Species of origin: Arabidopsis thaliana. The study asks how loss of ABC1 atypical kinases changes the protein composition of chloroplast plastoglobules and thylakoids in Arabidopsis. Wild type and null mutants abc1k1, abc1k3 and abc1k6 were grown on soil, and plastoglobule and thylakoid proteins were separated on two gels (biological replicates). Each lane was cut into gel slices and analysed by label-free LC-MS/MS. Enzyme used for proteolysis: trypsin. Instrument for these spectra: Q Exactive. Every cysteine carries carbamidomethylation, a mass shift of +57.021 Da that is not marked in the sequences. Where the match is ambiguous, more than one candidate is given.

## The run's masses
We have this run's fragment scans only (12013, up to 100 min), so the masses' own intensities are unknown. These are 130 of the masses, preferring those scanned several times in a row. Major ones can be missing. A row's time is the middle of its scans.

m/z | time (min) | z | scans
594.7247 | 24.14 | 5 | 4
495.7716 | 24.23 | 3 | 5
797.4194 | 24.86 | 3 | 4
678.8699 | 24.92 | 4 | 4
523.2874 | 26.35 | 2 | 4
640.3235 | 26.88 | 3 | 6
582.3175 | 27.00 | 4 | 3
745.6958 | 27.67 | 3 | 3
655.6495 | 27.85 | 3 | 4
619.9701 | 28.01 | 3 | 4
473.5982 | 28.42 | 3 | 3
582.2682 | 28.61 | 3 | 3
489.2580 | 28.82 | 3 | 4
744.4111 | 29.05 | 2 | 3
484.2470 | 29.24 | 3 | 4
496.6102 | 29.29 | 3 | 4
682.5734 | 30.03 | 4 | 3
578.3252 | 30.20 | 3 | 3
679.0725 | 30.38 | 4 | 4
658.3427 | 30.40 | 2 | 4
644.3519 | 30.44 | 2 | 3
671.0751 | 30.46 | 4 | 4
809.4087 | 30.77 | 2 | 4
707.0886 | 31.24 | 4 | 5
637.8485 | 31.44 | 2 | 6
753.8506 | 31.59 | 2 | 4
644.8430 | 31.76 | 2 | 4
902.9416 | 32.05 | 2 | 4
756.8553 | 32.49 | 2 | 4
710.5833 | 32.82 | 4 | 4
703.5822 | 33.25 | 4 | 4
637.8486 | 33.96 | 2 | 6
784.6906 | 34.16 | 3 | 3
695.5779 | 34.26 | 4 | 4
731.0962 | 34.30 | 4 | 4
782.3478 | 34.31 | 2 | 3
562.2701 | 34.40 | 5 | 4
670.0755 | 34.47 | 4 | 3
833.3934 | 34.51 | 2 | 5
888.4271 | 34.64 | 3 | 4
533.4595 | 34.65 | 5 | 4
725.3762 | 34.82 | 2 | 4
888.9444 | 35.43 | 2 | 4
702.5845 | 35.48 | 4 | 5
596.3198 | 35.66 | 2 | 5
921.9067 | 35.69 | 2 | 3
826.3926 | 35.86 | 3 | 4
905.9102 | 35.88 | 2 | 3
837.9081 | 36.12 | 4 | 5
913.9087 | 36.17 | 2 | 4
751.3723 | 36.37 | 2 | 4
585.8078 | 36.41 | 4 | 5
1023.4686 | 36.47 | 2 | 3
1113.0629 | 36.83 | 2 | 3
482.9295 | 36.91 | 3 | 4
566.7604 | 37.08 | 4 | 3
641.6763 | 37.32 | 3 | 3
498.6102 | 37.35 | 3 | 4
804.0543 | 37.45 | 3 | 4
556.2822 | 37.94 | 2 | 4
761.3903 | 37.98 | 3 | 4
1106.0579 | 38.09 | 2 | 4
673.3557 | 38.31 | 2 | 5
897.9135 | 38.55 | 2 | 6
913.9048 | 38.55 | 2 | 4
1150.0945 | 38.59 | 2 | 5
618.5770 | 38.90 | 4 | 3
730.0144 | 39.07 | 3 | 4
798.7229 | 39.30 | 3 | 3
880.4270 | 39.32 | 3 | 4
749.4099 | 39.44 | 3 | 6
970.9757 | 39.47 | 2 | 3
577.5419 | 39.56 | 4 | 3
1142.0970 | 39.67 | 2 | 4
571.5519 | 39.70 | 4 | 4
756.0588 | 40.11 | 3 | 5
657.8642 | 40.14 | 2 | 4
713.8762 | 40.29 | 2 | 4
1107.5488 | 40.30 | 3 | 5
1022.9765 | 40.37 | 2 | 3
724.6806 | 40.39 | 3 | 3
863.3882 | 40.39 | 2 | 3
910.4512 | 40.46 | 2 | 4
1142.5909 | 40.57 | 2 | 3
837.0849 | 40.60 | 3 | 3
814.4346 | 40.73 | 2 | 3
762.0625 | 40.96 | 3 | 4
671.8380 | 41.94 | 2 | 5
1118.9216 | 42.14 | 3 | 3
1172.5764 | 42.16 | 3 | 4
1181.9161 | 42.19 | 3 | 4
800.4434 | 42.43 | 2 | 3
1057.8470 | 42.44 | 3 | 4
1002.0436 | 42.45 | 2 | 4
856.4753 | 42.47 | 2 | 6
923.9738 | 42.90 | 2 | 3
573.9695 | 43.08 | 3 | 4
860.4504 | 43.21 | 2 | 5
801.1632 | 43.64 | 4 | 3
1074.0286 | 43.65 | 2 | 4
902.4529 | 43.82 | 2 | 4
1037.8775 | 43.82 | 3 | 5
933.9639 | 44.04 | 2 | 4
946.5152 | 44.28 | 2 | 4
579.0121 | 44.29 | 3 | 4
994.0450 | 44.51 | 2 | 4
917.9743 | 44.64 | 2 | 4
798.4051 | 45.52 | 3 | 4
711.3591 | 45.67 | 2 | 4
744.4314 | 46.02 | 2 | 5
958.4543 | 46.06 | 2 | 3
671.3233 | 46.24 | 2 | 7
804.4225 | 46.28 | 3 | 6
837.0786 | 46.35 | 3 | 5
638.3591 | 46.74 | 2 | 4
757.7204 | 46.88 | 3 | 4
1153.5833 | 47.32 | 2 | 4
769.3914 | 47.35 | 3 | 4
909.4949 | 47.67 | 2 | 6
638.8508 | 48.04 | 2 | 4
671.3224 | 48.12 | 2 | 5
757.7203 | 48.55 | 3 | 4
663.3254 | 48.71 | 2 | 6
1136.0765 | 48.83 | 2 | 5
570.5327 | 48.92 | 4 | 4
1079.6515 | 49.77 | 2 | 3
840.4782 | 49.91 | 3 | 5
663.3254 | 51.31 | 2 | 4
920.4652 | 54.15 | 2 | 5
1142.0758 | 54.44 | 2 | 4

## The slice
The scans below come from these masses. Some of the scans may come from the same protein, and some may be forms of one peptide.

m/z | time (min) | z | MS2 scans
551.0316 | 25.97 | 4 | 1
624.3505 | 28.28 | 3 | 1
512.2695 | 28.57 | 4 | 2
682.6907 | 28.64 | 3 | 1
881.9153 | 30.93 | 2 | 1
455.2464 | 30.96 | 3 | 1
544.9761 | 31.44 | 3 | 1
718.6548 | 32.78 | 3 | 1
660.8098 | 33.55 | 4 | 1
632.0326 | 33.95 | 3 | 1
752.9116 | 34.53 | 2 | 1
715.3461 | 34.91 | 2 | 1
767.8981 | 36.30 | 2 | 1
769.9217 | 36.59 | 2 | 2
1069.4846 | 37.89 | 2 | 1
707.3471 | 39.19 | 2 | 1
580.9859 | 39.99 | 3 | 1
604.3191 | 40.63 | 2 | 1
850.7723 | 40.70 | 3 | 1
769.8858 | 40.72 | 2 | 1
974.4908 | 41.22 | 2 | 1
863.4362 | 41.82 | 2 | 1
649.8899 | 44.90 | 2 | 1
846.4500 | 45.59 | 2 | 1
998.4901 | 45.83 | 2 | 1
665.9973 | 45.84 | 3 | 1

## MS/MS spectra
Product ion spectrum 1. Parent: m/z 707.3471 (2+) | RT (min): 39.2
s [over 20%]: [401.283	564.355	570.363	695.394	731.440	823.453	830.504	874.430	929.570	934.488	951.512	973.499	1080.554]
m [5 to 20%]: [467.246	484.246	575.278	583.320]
Sequence: ADFEQQMYILR
Probability: 0.99
From: Glutamate synthase 1 [NADH], chloroplastic (GLT1, Q9LV03)
Peak labels:
  564.355 y4
  695.394 y5
  823.453 y6
  951.512 y7
  1080.554 y8
  934.488 y7-NH3

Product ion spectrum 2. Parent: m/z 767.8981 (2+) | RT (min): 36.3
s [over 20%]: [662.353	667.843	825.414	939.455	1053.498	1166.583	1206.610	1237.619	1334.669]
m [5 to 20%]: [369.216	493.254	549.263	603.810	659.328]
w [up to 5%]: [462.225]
Sequence: LSPAINNYLSEASR
Probability: 0.99
From: Guanine nucleotide exchange factor SPIKE 1 (SPK1, Q8SAB7)
Peak labels:
  462.225 y4
  549.263 y5
  662.353 y6
  825.414 y7
  939.455 y8
  1053.498 y9
  1166.583 y10
  1237.619 y11
  1334.669 y12
  667.843 y12²⁺
  369.216 b4
  659.328 y12-NH3²⁺

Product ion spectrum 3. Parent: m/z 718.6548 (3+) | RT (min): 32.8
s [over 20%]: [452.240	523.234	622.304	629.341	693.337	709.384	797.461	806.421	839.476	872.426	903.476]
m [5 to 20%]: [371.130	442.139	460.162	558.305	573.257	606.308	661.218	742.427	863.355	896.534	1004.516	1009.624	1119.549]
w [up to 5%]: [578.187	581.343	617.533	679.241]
Sequence: DGSEALGSM(+15.99)GNDTPLAVM(+15.99)SNR
Probability: 0.90
From: Glutamate synthase 1 [NADH], chloroplastic (GLT1, Q9LV03)
Peak labels:
  523.234 y4
  622.304 y5
  693.337 y6
  806.421 y7
  903.476 y8
  452.240 y8²⁺
  1004.516 y9
  1119.549 y10
  460.162 b5
  573.257 b6
  558.305 y5-CH4SO
  629.341 y6-CH4SO
  742.427 y7-CH4SO
  839.476 y8-CH4SO

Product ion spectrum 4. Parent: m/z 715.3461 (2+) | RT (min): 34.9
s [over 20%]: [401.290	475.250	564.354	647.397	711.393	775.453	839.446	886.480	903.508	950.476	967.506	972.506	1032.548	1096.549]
Relative to scan 1, the neutral mass is about 16.00 Da heavier. The peaks in common include that scan's y4. Shifted by that mass: that scan's y5 to 711.393, y6 to 839.446, y7 to 967.506, y8 to 1096.549.
Sequence: ADFEQQM(+15.99)YILR
Probability: 0.99
From: Glutamate synthase 1 [NADH], chloroplastic (GLT1, Q9LV03)
Peak labels:
  401.290 y3
  564.354 y4
  711.393 y5
  839.446 y6
  967.506 y7
  1096.549 y8
  775.453 y6-CH4SO
  903.508 y7-CH4SO
  950.476 y7-NH3
  1032.548 y8-CH4SO

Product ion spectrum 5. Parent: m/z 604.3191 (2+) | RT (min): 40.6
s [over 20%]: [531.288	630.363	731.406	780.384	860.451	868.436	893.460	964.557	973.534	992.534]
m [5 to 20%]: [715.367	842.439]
Sequence: SFIETVLENR
Probability: 0.99
From: hypothetical protein (AT9943_LOCUS16453, A0A7G2F6V5)
Peak labels:
  531.288 y4
  630.363 y5
  731.406 y6
  860.451 y7
  973.534 y8
  842.439 y7-H2O

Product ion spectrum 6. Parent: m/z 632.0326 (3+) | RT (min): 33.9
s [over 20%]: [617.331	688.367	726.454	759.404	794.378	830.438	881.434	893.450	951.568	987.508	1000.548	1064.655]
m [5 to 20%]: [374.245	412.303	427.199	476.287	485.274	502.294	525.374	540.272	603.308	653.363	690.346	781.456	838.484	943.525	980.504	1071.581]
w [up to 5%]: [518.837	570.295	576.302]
Sequence: KVAIIGSGPAGLAAADQLNK
Probability: 0.99
From: Glutamate synthase 1 [NADH], chloroplastic (GLT1, Q9LV03)
Peak labels:
  374.245 y3
  502.294 y4
  617.331 y5
  688.367 y6
  759.404 y7
  830.438 y8
  943.525 y9
  1000.548 y10
  1071.581 y11
  525.374 b5
  726.454 b8
  951.568 b11
  476.287 b11²⁺
  1064.655 b12
  485.274 y4-NH3
  576.302 y12-NH3²⁺

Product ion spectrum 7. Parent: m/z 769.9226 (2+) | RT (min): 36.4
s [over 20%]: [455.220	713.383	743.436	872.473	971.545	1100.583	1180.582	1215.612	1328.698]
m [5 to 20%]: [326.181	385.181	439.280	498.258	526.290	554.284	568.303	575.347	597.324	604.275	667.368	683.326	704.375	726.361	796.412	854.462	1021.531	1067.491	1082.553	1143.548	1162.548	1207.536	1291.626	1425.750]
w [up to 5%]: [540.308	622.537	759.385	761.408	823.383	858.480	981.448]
Sequence: IPLDEVEPASEIVK
Probability: 0.99
From: Glutamate synthase 1 [NADH], chloroplastic (GLT1, Q9LV03)
Peak labels:
  575.347 y5
  743.436 y7
  872.473 y8
  971.545 y9
  1100.583 y10
  1215.612 y11
  1328.698 y12
  1425.750 y13
  713.383 y13²⁺
  568.303 b5
  667.368 b6
  796.412 b7
  1180.582 b11
  854.462 y8-H2O
  704.375 y13-H2O²⁺
  1162.548 b11-H2O
  540.308 a5
  761.408 precursor-NH3²⁺
  498.258 internal-PASEI
  554.284 internal-PLDEV
  597.324 internal-PASEIV
  683.326 internal-PLDEVE

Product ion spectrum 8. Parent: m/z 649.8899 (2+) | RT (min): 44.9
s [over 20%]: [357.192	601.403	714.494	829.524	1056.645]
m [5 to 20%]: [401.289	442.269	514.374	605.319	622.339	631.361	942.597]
Sequence: LENIDLSLLLR
Probability: 0.99
From: Glutamate synthase 1 [NADH], chloroplastic (GLT1, Q9LV03)
Peak labels:
  401.289 y3
  514.374 y4
  601.403 y5
  714.494 y6
  829.524 y7
  942.597 y8
  1056.645 y9

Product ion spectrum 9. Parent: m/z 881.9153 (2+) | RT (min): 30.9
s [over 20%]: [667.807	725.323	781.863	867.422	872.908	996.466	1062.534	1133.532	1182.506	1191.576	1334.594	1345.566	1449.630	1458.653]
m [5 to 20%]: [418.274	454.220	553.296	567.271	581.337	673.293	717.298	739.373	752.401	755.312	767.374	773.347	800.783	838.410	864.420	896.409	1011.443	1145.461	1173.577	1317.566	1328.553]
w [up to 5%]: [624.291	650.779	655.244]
Sequence: SLLDSNHEDGNYISAK
Probability: 0.99
From: Glutamate synthase 1 [NADH], chloroplastic (GLT1, Q9LV03)
Peak labels:
  418.274 y4
  581.337 y5
  752.401 y7
  867.422 y8
  996.466 y9
  1133.532 y10
  567.271 y10²⁺
  624.291 y11²⁺
  1334.594 y12
  667.807 y12²⁺
  1449.630 y13
  725.323 y13²⁺
  781.863 y14²⁺
  838.410 y15²⁺
  767.374 b7
  896.409 b8
  1011.443 b9
  1182.506 b11
  1345.566 b12
  673.293 b12²⁺
  1458.653 b13
  773.347 b14²⁺
  1317.566 y12-NH3
  1328.553 b12-NH3
  739.373 a7
  872.908 precursor-H2O²⁺

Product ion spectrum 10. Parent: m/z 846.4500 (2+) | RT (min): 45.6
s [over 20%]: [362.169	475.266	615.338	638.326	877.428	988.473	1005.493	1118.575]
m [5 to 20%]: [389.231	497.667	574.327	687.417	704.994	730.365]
Sequence: LVFDVIQFDPELEK
Probability: 0.90
From: Structural maintenance of chromosomes protein 1 (SMC1, Q6Q1P4)
Peak labels:
  615.338 y5
  730.365 y6
  877.428 y7
  1005.493 y8
  1118.575 y9
  574.327 b5
  687.417 b6
  988.473 y8-NH3

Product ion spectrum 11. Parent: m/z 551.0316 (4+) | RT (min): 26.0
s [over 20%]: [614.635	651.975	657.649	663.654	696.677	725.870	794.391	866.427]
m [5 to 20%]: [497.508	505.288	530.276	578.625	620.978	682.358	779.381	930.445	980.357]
Sequence: IVEQGSHSELVSRPEGAYSR
Probability: 0.90
From: ABC transporter B family member 19 (ABCB19, Q9LJX0)
Peak labels:
  779.381 y7
  682.358 y12²⁺
  725.870 y13²⁺
  794.391 y14²⁺
  866.427 y16²⁺
  930.445 y17²⁺
  663.654 y18³⁺
  696.677 y19³⁺

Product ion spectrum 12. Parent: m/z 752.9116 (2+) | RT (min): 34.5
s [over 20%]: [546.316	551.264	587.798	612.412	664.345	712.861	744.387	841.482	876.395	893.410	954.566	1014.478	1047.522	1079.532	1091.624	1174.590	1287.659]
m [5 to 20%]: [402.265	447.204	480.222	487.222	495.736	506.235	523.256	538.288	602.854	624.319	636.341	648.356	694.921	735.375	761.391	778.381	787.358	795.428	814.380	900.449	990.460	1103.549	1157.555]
Sequence: NGEIHLNDPLAIAK
Probability: 0.99
From: Glutamate synthase 1 [NADH], chloroplastic (GLT1, Q9LV03)
Peak labels:
  402.265 y4
  612.412 y6
  841.482 y8
  954.566 y9
  1091.624 y10
  546.316 y10²⁺
  602.854 y11²⁺
  551.264 b5
  664.345 b6
  778.381 b7
  893.410 b8
  447.204 b8²⁺
  990.460 b9
  495.736 b9²⁺
  1103.549 b10
  1174.590 b11
  587.798 b11²⁺
  1287.659 b12
  876.395 b8-NH3
  487.222 b9-NH3²⁺
  1157.555 b11-NH3
  744.387 precursor-NH3²⁺
  480.222 internal-HLND

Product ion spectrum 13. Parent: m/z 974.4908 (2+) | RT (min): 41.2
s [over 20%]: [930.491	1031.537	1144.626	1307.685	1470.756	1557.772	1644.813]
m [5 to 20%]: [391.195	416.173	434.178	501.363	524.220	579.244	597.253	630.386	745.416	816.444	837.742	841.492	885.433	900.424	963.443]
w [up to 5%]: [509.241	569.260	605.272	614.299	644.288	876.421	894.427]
Sequence: FGVSSYYLTNADELQIK
Probability: 0.99
From: Glutamate synthase 1 [NADH], chloroplastic (GLT1, Q9LV03)
Peak labels:
  630.386 y5
  745.416 y6
  816.444 y7
  930.491 y8
  1031.537 y9
  1144.626 y10
  1307.685 y11
  1470.756 y12
  1557.772 y13
  1644.813 y14
  391.195 b4

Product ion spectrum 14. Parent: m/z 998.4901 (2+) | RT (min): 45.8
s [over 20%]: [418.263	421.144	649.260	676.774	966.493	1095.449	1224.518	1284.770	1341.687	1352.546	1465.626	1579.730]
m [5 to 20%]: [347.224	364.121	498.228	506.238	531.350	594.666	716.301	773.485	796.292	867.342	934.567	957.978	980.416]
Sequence: (-17.03)-QDHGLDM(+15.99)ALDQELIALSK
Probability: 0.99
From: Glutamate synthase 1 [NADH], chloroplastic (GLT1, Q9LV03)
Peak labels:
  347.224 y3
  418.263 y4
  531.350 y5
  773.485 y7
  364.121 b3
  421.144 b4
  649.260 b6
  796.292 b7
  867.342 b8
  980.416 b9
  1095.449 b10
  1352.546 b12
  676.774 b12²⁺
  1465.626 b13
  966.493 precursor-CH4SO²⁺

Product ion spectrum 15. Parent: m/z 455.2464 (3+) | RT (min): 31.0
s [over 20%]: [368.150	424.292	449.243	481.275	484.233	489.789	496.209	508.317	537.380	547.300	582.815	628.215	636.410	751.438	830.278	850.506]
Sequence: QAADQVDKFLTK
Probability: 0.99
From: Glutamate synthase 1 [NADH], chloroplastic (GLT1, Q9LV03)
Peak labels:
  508.317 y4
  636.410 y5
  751.438 y6
  850.506 y7
  489.789 y8²⁺
  547.300 y9²⁺
  582.815 y10²⁺
  481.275 y8-NH3²⁺
  449.243 precursor-H2O³⁺

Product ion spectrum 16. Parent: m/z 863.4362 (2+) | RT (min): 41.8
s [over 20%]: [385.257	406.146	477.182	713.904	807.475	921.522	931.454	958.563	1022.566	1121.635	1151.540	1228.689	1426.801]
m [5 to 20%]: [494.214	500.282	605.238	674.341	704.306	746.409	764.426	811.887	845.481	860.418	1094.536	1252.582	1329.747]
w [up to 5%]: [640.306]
Sequence: (-17.03)-QM(+15.99)FAQVTNPPIDPIR
Probability: 0.99
From: Glutamate synthase 1 [NADH], chloroplastic (GLT1, Q9LV03)
Peak labels:
  385.257 y3
  500.282 y4
  807.475 y7
  921.522 y8
  1022.566 y9
  1121.635 y10
  406.146 b3
  477.182 b4
  605.238 b5
  704.306 b6

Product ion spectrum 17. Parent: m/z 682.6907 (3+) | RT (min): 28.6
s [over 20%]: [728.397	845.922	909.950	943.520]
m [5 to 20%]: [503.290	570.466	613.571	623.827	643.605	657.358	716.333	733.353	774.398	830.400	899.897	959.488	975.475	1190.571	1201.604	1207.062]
Sequence: KVENFDLEQSKPQDQLK
Probability: 0.99
From: Protein REDUCED CHLOROPLAST COVERAGE 2 (REC2, F4JKH6)
Peak labels:
  503.290 y4
  728.397 y6
  943.520 y8
  657.358 y11²⁺
  909.950 y15²⁺
  959.488 y16²⁺
  733.353 b6
  975.475 b8
  1190.571 b10
  716.333 b6-NH3

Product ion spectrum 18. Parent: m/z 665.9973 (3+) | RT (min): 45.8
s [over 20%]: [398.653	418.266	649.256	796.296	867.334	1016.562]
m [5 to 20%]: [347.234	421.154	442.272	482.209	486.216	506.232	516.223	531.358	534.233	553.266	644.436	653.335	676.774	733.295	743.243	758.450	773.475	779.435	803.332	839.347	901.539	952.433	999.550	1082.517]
The same neutral mass as scan 14, at another charge and at about the same time. Recurring here: that scan's b6, b7, b8, b12²⁺, y3, y4, y5 and y7.
Sequence: (-17.03)-QDHGLDM(+15.99)ALDQELIALSK
Probability: 0.99
From: Glutamate synthase 1 [NADH], chloroplastic (GLT1, Q9LV03)
Peak labels:
  347.234 y3
  418.266 y4
  531.358 y5
  644.436 y6
  773.475 y7
  901.539 y8
  1016.562 y9
  421.154 b4
  534.233 b5
  649.256 b6
  796.296 b7
  398.653 b7²⁺
  867.334 b8
  676.774 b12²⁺
  442.272 y8-H2O²⁺
  999.550 y9-NH3
  516.223 b5-H2O
  803.332 b8-CH4SO

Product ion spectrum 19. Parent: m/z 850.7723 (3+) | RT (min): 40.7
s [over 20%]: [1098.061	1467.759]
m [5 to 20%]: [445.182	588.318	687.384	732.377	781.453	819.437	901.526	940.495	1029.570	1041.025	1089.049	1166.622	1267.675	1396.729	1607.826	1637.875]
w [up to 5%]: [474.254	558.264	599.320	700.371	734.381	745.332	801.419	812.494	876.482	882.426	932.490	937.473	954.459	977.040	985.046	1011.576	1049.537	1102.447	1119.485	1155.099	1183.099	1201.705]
Sequence: NAGLPW(+31.99)ELGLAETHQTLVANDLR
Probability: 0.90
From: Glutamate synthase 1 [NADH], chloroplastic (GLT1, Q9LV03)
Peak labels:
  588.318 y5
  687.384 y6
  901.526 y8
  1029.570 y9
  1166.622 y10
  1267.675 y11
  1396.729 y12
  1467.759 y13
  734.381 y13²⁺
  1637.875 y15
  819.437 y15²⁺
  940.495 y17²⁺
  1049.537 y18²⁺
  1098.061 y19²⁺
  1183.099 y21²⁺
  1011.576 y9-H2O
  1041.025 y18-NH3²⁺
  1089.049 y19-H2O²⁺

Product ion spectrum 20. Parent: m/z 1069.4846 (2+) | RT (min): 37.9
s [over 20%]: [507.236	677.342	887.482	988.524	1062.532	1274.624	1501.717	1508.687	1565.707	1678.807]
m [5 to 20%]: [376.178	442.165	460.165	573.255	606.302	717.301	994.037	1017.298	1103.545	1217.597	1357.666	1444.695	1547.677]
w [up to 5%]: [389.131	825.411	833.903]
Compared with scan 3, the neutral mass is about 15.99 Da lighter. Recurring here: scan 3's b5 and b6. Shifted by that mass: scan 3's y4 to 507.236, y5 to 606.302, y6 to 677.342, y8 to 887.482, y9 to 988.524.
Sequence: DGSEALGSM(+15.99)GNDTPLAVMSNR
Probability: 0.99
From: Glutamate synthase 1 [NADH], chloroplastic (GLT1, Q9LV03)
Peak labels:
  507.236 y4
  606.302 y5
  677.342 y6
  887.482 y8
  988.524 y9
  1103.545 y10
  1217.597 y11
  1274.624 y12
  1508.687 y14
  1565.707 y15
  1678.807 y16
  389.131 b4
  460.165 b5
  573.255 b6
  717.301 b8
  1444.695 y14-CH4SO
  1501.717 y15-CH4SO
  1547.677 y15-H2O
  442.165 b5-H2O

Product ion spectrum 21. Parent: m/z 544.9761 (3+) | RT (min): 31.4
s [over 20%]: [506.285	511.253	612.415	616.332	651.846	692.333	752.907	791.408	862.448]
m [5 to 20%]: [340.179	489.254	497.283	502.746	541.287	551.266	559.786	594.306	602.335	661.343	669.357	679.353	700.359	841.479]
Compared with scan 12, this peptide measures about 128.10 Da heavier. Recurring here: that scan's y6 and y8. Moved by the same mass, divided by the ion's charge: scan 12's b5 to 679.353 (b6 here), b8²⁺ to 511.253 (b9²⁺ here), b9²⁺ to 559.786 (b10²⁺ here), b11²⁺ to 651.846 (b12²⁺ here).
Sequence: KNGEIHLNDPLAIAK
Probability: 0.99
From: Glutamate synthase 1 [NADH], chloroplastic (GLT1, Q9LV03)
Peak labels:
  612.415 y6
  841.479 y8
  752.907 y14²⁺
  679.353 b6
  340.179 b6²⁺
  511.253 b9²⁺
  559.786 b10²⁺
  616.332 b11²⁺
  651.846 b12²⁺
  661.343 b6-H2O
  502.746 b9-NH3²⁺
  551.266 b10-NH3²⁺

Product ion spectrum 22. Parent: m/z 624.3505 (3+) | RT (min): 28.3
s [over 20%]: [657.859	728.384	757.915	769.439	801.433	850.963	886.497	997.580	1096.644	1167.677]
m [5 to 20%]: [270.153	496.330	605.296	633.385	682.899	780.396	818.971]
Sequence: VAVSSLM(+15.99)AVGAVHHHLVK
Probability: 0.99
From: Glutamate synthase 1 [NADH], chloroplastic (GLT1, Q9LV03)
Peak labels:
  496.330 y4
  633.385 y5
  997.580 y9
  1096.644 y10
  1167.677 y11
  657.859 y12²⁺
  757.915 y14²⁺
  801.433 y15²⁺
  850.963 y16²⁺
  886.497 y17²⁺
  769.439 y15-CH4SO²⁺
  818.971 y16-CH4SO²⁺

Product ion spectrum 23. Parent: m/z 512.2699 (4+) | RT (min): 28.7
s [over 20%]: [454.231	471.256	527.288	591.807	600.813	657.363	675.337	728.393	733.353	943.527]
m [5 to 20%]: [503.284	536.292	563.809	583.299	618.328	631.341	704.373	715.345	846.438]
Same neutral mass as scan 17, in a different charge state and at about the same time. Recurring here: scan 17's b6, y4, y6, y8 and y11²⁺.
Sequence: KVENFDLEQSKPQDQLK
Probability: 0.99
From: Protein REDUCED CHLOROPLAST COVERAGE 2 (REC2, F4JKH6)
Peak labels:
  503.284 y4
  631.341 y5
  728.393 y6
  943.527 y8
  536.292 y9²⁺
  600.813 y10²⁺
  657.363 y11²⁺
  471.256 b4
  618.328 b5
  733.353 b6
  846.438 b7
  527.288 y9-H2O²⁺
  591.807 y10-H2O²⁺
  454.231 b4-NH3
  715.345 b6-H2O

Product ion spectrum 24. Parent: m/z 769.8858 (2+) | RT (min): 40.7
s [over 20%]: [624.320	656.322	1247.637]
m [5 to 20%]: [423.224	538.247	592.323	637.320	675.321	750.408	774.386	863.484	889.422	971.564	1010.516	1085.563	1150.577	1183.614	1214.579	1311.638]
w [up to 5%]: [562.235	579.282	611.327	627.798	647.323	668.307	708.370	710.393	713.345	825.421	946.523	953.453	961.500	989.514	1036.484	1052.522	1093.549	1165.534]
Sequence: LNPGM(+15.99)M(+15.99)LLVDFEK
Probability: 0.99
From: Glutamate synthase 1 [NADH], chloroplastic (GLT1, Q9LV03)
Peak labels:
  423.224 y3
  538.247 y4
  637.320 y5
  750.408 y6
  863.484 y7
  1010.516 y8
  579.282 y9²⁺
  1214.579 y10
  1311.638 y11
  656.322 y11²⁺
  713.345 y12²⁺
  946.523 y8-CH4SO
  1150.577 y10-CH4SO
  1247.637 y11-CH4SO
  624.320 y11-CH4SO²⁺
  647.323 y11-H2O²⁺
  562.235 internal-PGM(+15.99)M(+15.99)L
  675.321 internal-PGM(+15.99)M(+15.99)LL

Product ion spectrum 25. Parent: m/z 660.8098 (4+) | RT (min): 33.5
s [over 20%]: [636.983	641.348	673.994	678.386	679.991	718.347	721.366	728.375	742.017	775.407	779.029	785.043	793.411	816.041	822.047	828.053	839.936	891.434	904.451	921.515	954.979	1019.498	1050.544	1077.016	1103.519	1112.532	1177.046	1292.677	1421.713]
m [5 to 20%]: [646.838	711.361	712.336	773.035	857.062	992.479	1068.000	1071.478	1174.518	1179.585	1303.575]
Sequence: ASEEADETEEKELEEKDAFAELK
Probability: 0.99
From: Glutamate synthase 1 [NADH], chloroplastic (GLT1, Q9LV03)
Peak labels:
  678.386 y6
  793.411 y7
  921.515 y8
  1050.544 y9
  1179.585 y10
  1292.677 y11
  646.838 y11²⁺
  1421.713 y12
  711.361 y12²⁺
  775.407 y13²⁺
  839.936 y14²⁺
  904.451 y15²⁺
  954.979 y16²⁺
  636.983 y16³⁺
  1019.498 y17²⁺
  679.991 y17³⁺
  1077.016 y18²⁺
  718.347 y18³⁺
  1112.532 y19²⁺
  742.017 y19³⁺
  1177.046 y20²⁺
  785.043 y20³⁺
  828.053 y21³⁺
  857.062 y22³⁺
  1068.000 y18-H2O²⁺
  1103.519 y19-H2O²⁺

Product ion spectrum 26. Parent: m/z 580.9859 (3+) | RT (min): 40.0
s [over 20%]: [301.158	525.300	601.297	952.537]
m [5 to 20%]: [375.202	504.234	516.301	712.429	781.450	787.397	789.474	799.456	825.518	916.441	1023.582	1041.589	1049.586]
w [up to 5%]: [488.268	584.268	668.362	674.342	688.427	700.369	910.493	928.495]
Sequence: IELKDIIESVPEAER
Probability: 0.99
From: Glutamate synthase 1 [NADH], chloroplastic (GLT1, Q9LV03)
Peak labels:
  375.202 y3
  601.297 y5
  301.158 y5²⁺
  700.369 y6
  787.397 y7
  916.441 y8
  712.429 b6
  825.518 b7
  1041.589 b9
  584.268 y5-NH3
  1023.582 b9-H2O

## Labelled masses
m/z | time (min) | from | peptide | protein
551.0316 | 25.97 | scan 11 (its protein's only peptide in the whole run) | IVEQGSHSELVSRPEGAYSR | ABCB19 (rests on one peptide)
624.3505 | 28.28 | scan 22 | VAVSSLM(+15.99)AVGAVHHHLVK | GLT1
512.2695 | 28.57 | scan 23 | KVENFDLEQSKPQDQLK | REC2
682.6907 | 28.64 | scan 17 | KVENFDLEQSKPQDQLK | REC2
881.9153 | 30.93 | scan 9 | SLLDSNHEDGNYISAK | GLT1
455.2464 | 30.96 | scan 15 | QAADQVDKFLTK | GLT1
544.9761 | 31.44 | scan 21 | KNGEIHLNDPLAIAK | GLT1
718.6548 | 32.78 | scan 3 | DGSEALGSM(+15.99)GNDTPLAVM(+15.99)SNR | GLT1
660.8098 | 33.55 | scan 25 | ASEEADETEEKELEEKDAFAELK | GLT1
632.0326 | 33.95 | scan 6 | KVAIIGSGPAGLAAADQLNK | GLT1
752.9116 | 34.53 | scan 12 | NGEIHLNDPLAIAK | GLT1
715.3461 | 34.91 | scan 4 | ADFEQQM(+15.99)YILR | GLT1
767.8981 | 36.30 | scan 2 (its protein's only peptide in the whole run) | LSPAINNYLSEASR | SPK1 (rests on one peptide)
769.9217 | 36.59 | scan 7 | IPLDEVEPASEIVK | GLT1
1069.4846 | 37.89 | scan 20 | DGSEALGSM(+15.99)GNDTPLAVMSNR | GLT1
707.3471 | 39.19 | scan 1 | ADFEQQMYILR | GLT1
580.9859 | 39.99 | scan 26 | IELKDIIESVPEAER | GLT1
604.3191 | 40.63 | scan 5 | SFIETVLENR | hypothetical protein (A0A7G2F6V5)
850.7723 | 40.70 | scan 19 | NAGLPW(+31.99)ELGLAETHQTLVANDLR | GLT1
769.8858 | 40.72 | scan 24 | LNPGM(+15.99)M(+15.99)LLVDFEK | GLT1
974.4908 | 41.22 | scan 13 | FGVSSYYLTNADELQIK | GLT1
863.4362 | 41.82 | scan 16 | (-17.03)-QM(+15.99)FAQVTNPPIDPIR | GLT1
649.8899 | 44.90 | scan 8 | LENIDLSLLLR | GLT1
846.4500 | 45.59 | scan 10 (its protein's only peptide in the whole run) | LVFDVIQFDPELEK | SMC1 (rests on one peptide)
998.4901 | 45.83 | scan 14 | (-17.03)-QDHGLDM(+15.99)ALDQELIALSK | GLT1
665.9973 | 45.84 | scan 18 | (-17.03)-QDHGLDM(+15.99)ALDQELIALSK | GLT1

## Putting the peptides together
- Scans 1, 3, 4, 6, 7, 8, 9, 12, 13, 14, 15, 16, 18, 19, 20, 21, 22, 24, 25 and 26: 17 peptides of Glutamate synthase 1 [NADH], chloroplastic (GLT1, Q9LV03). These scans cover residues 257-267, 510-522, 550-564, 614-634, 644-658, 761-778, 942-956, 998-1011, 1077-1093, 1202-1224, 1343-1353, 1370-1387, 1649-1671, 1847-1866, 1972-1987 and 2174-2185 of its 2208 residues.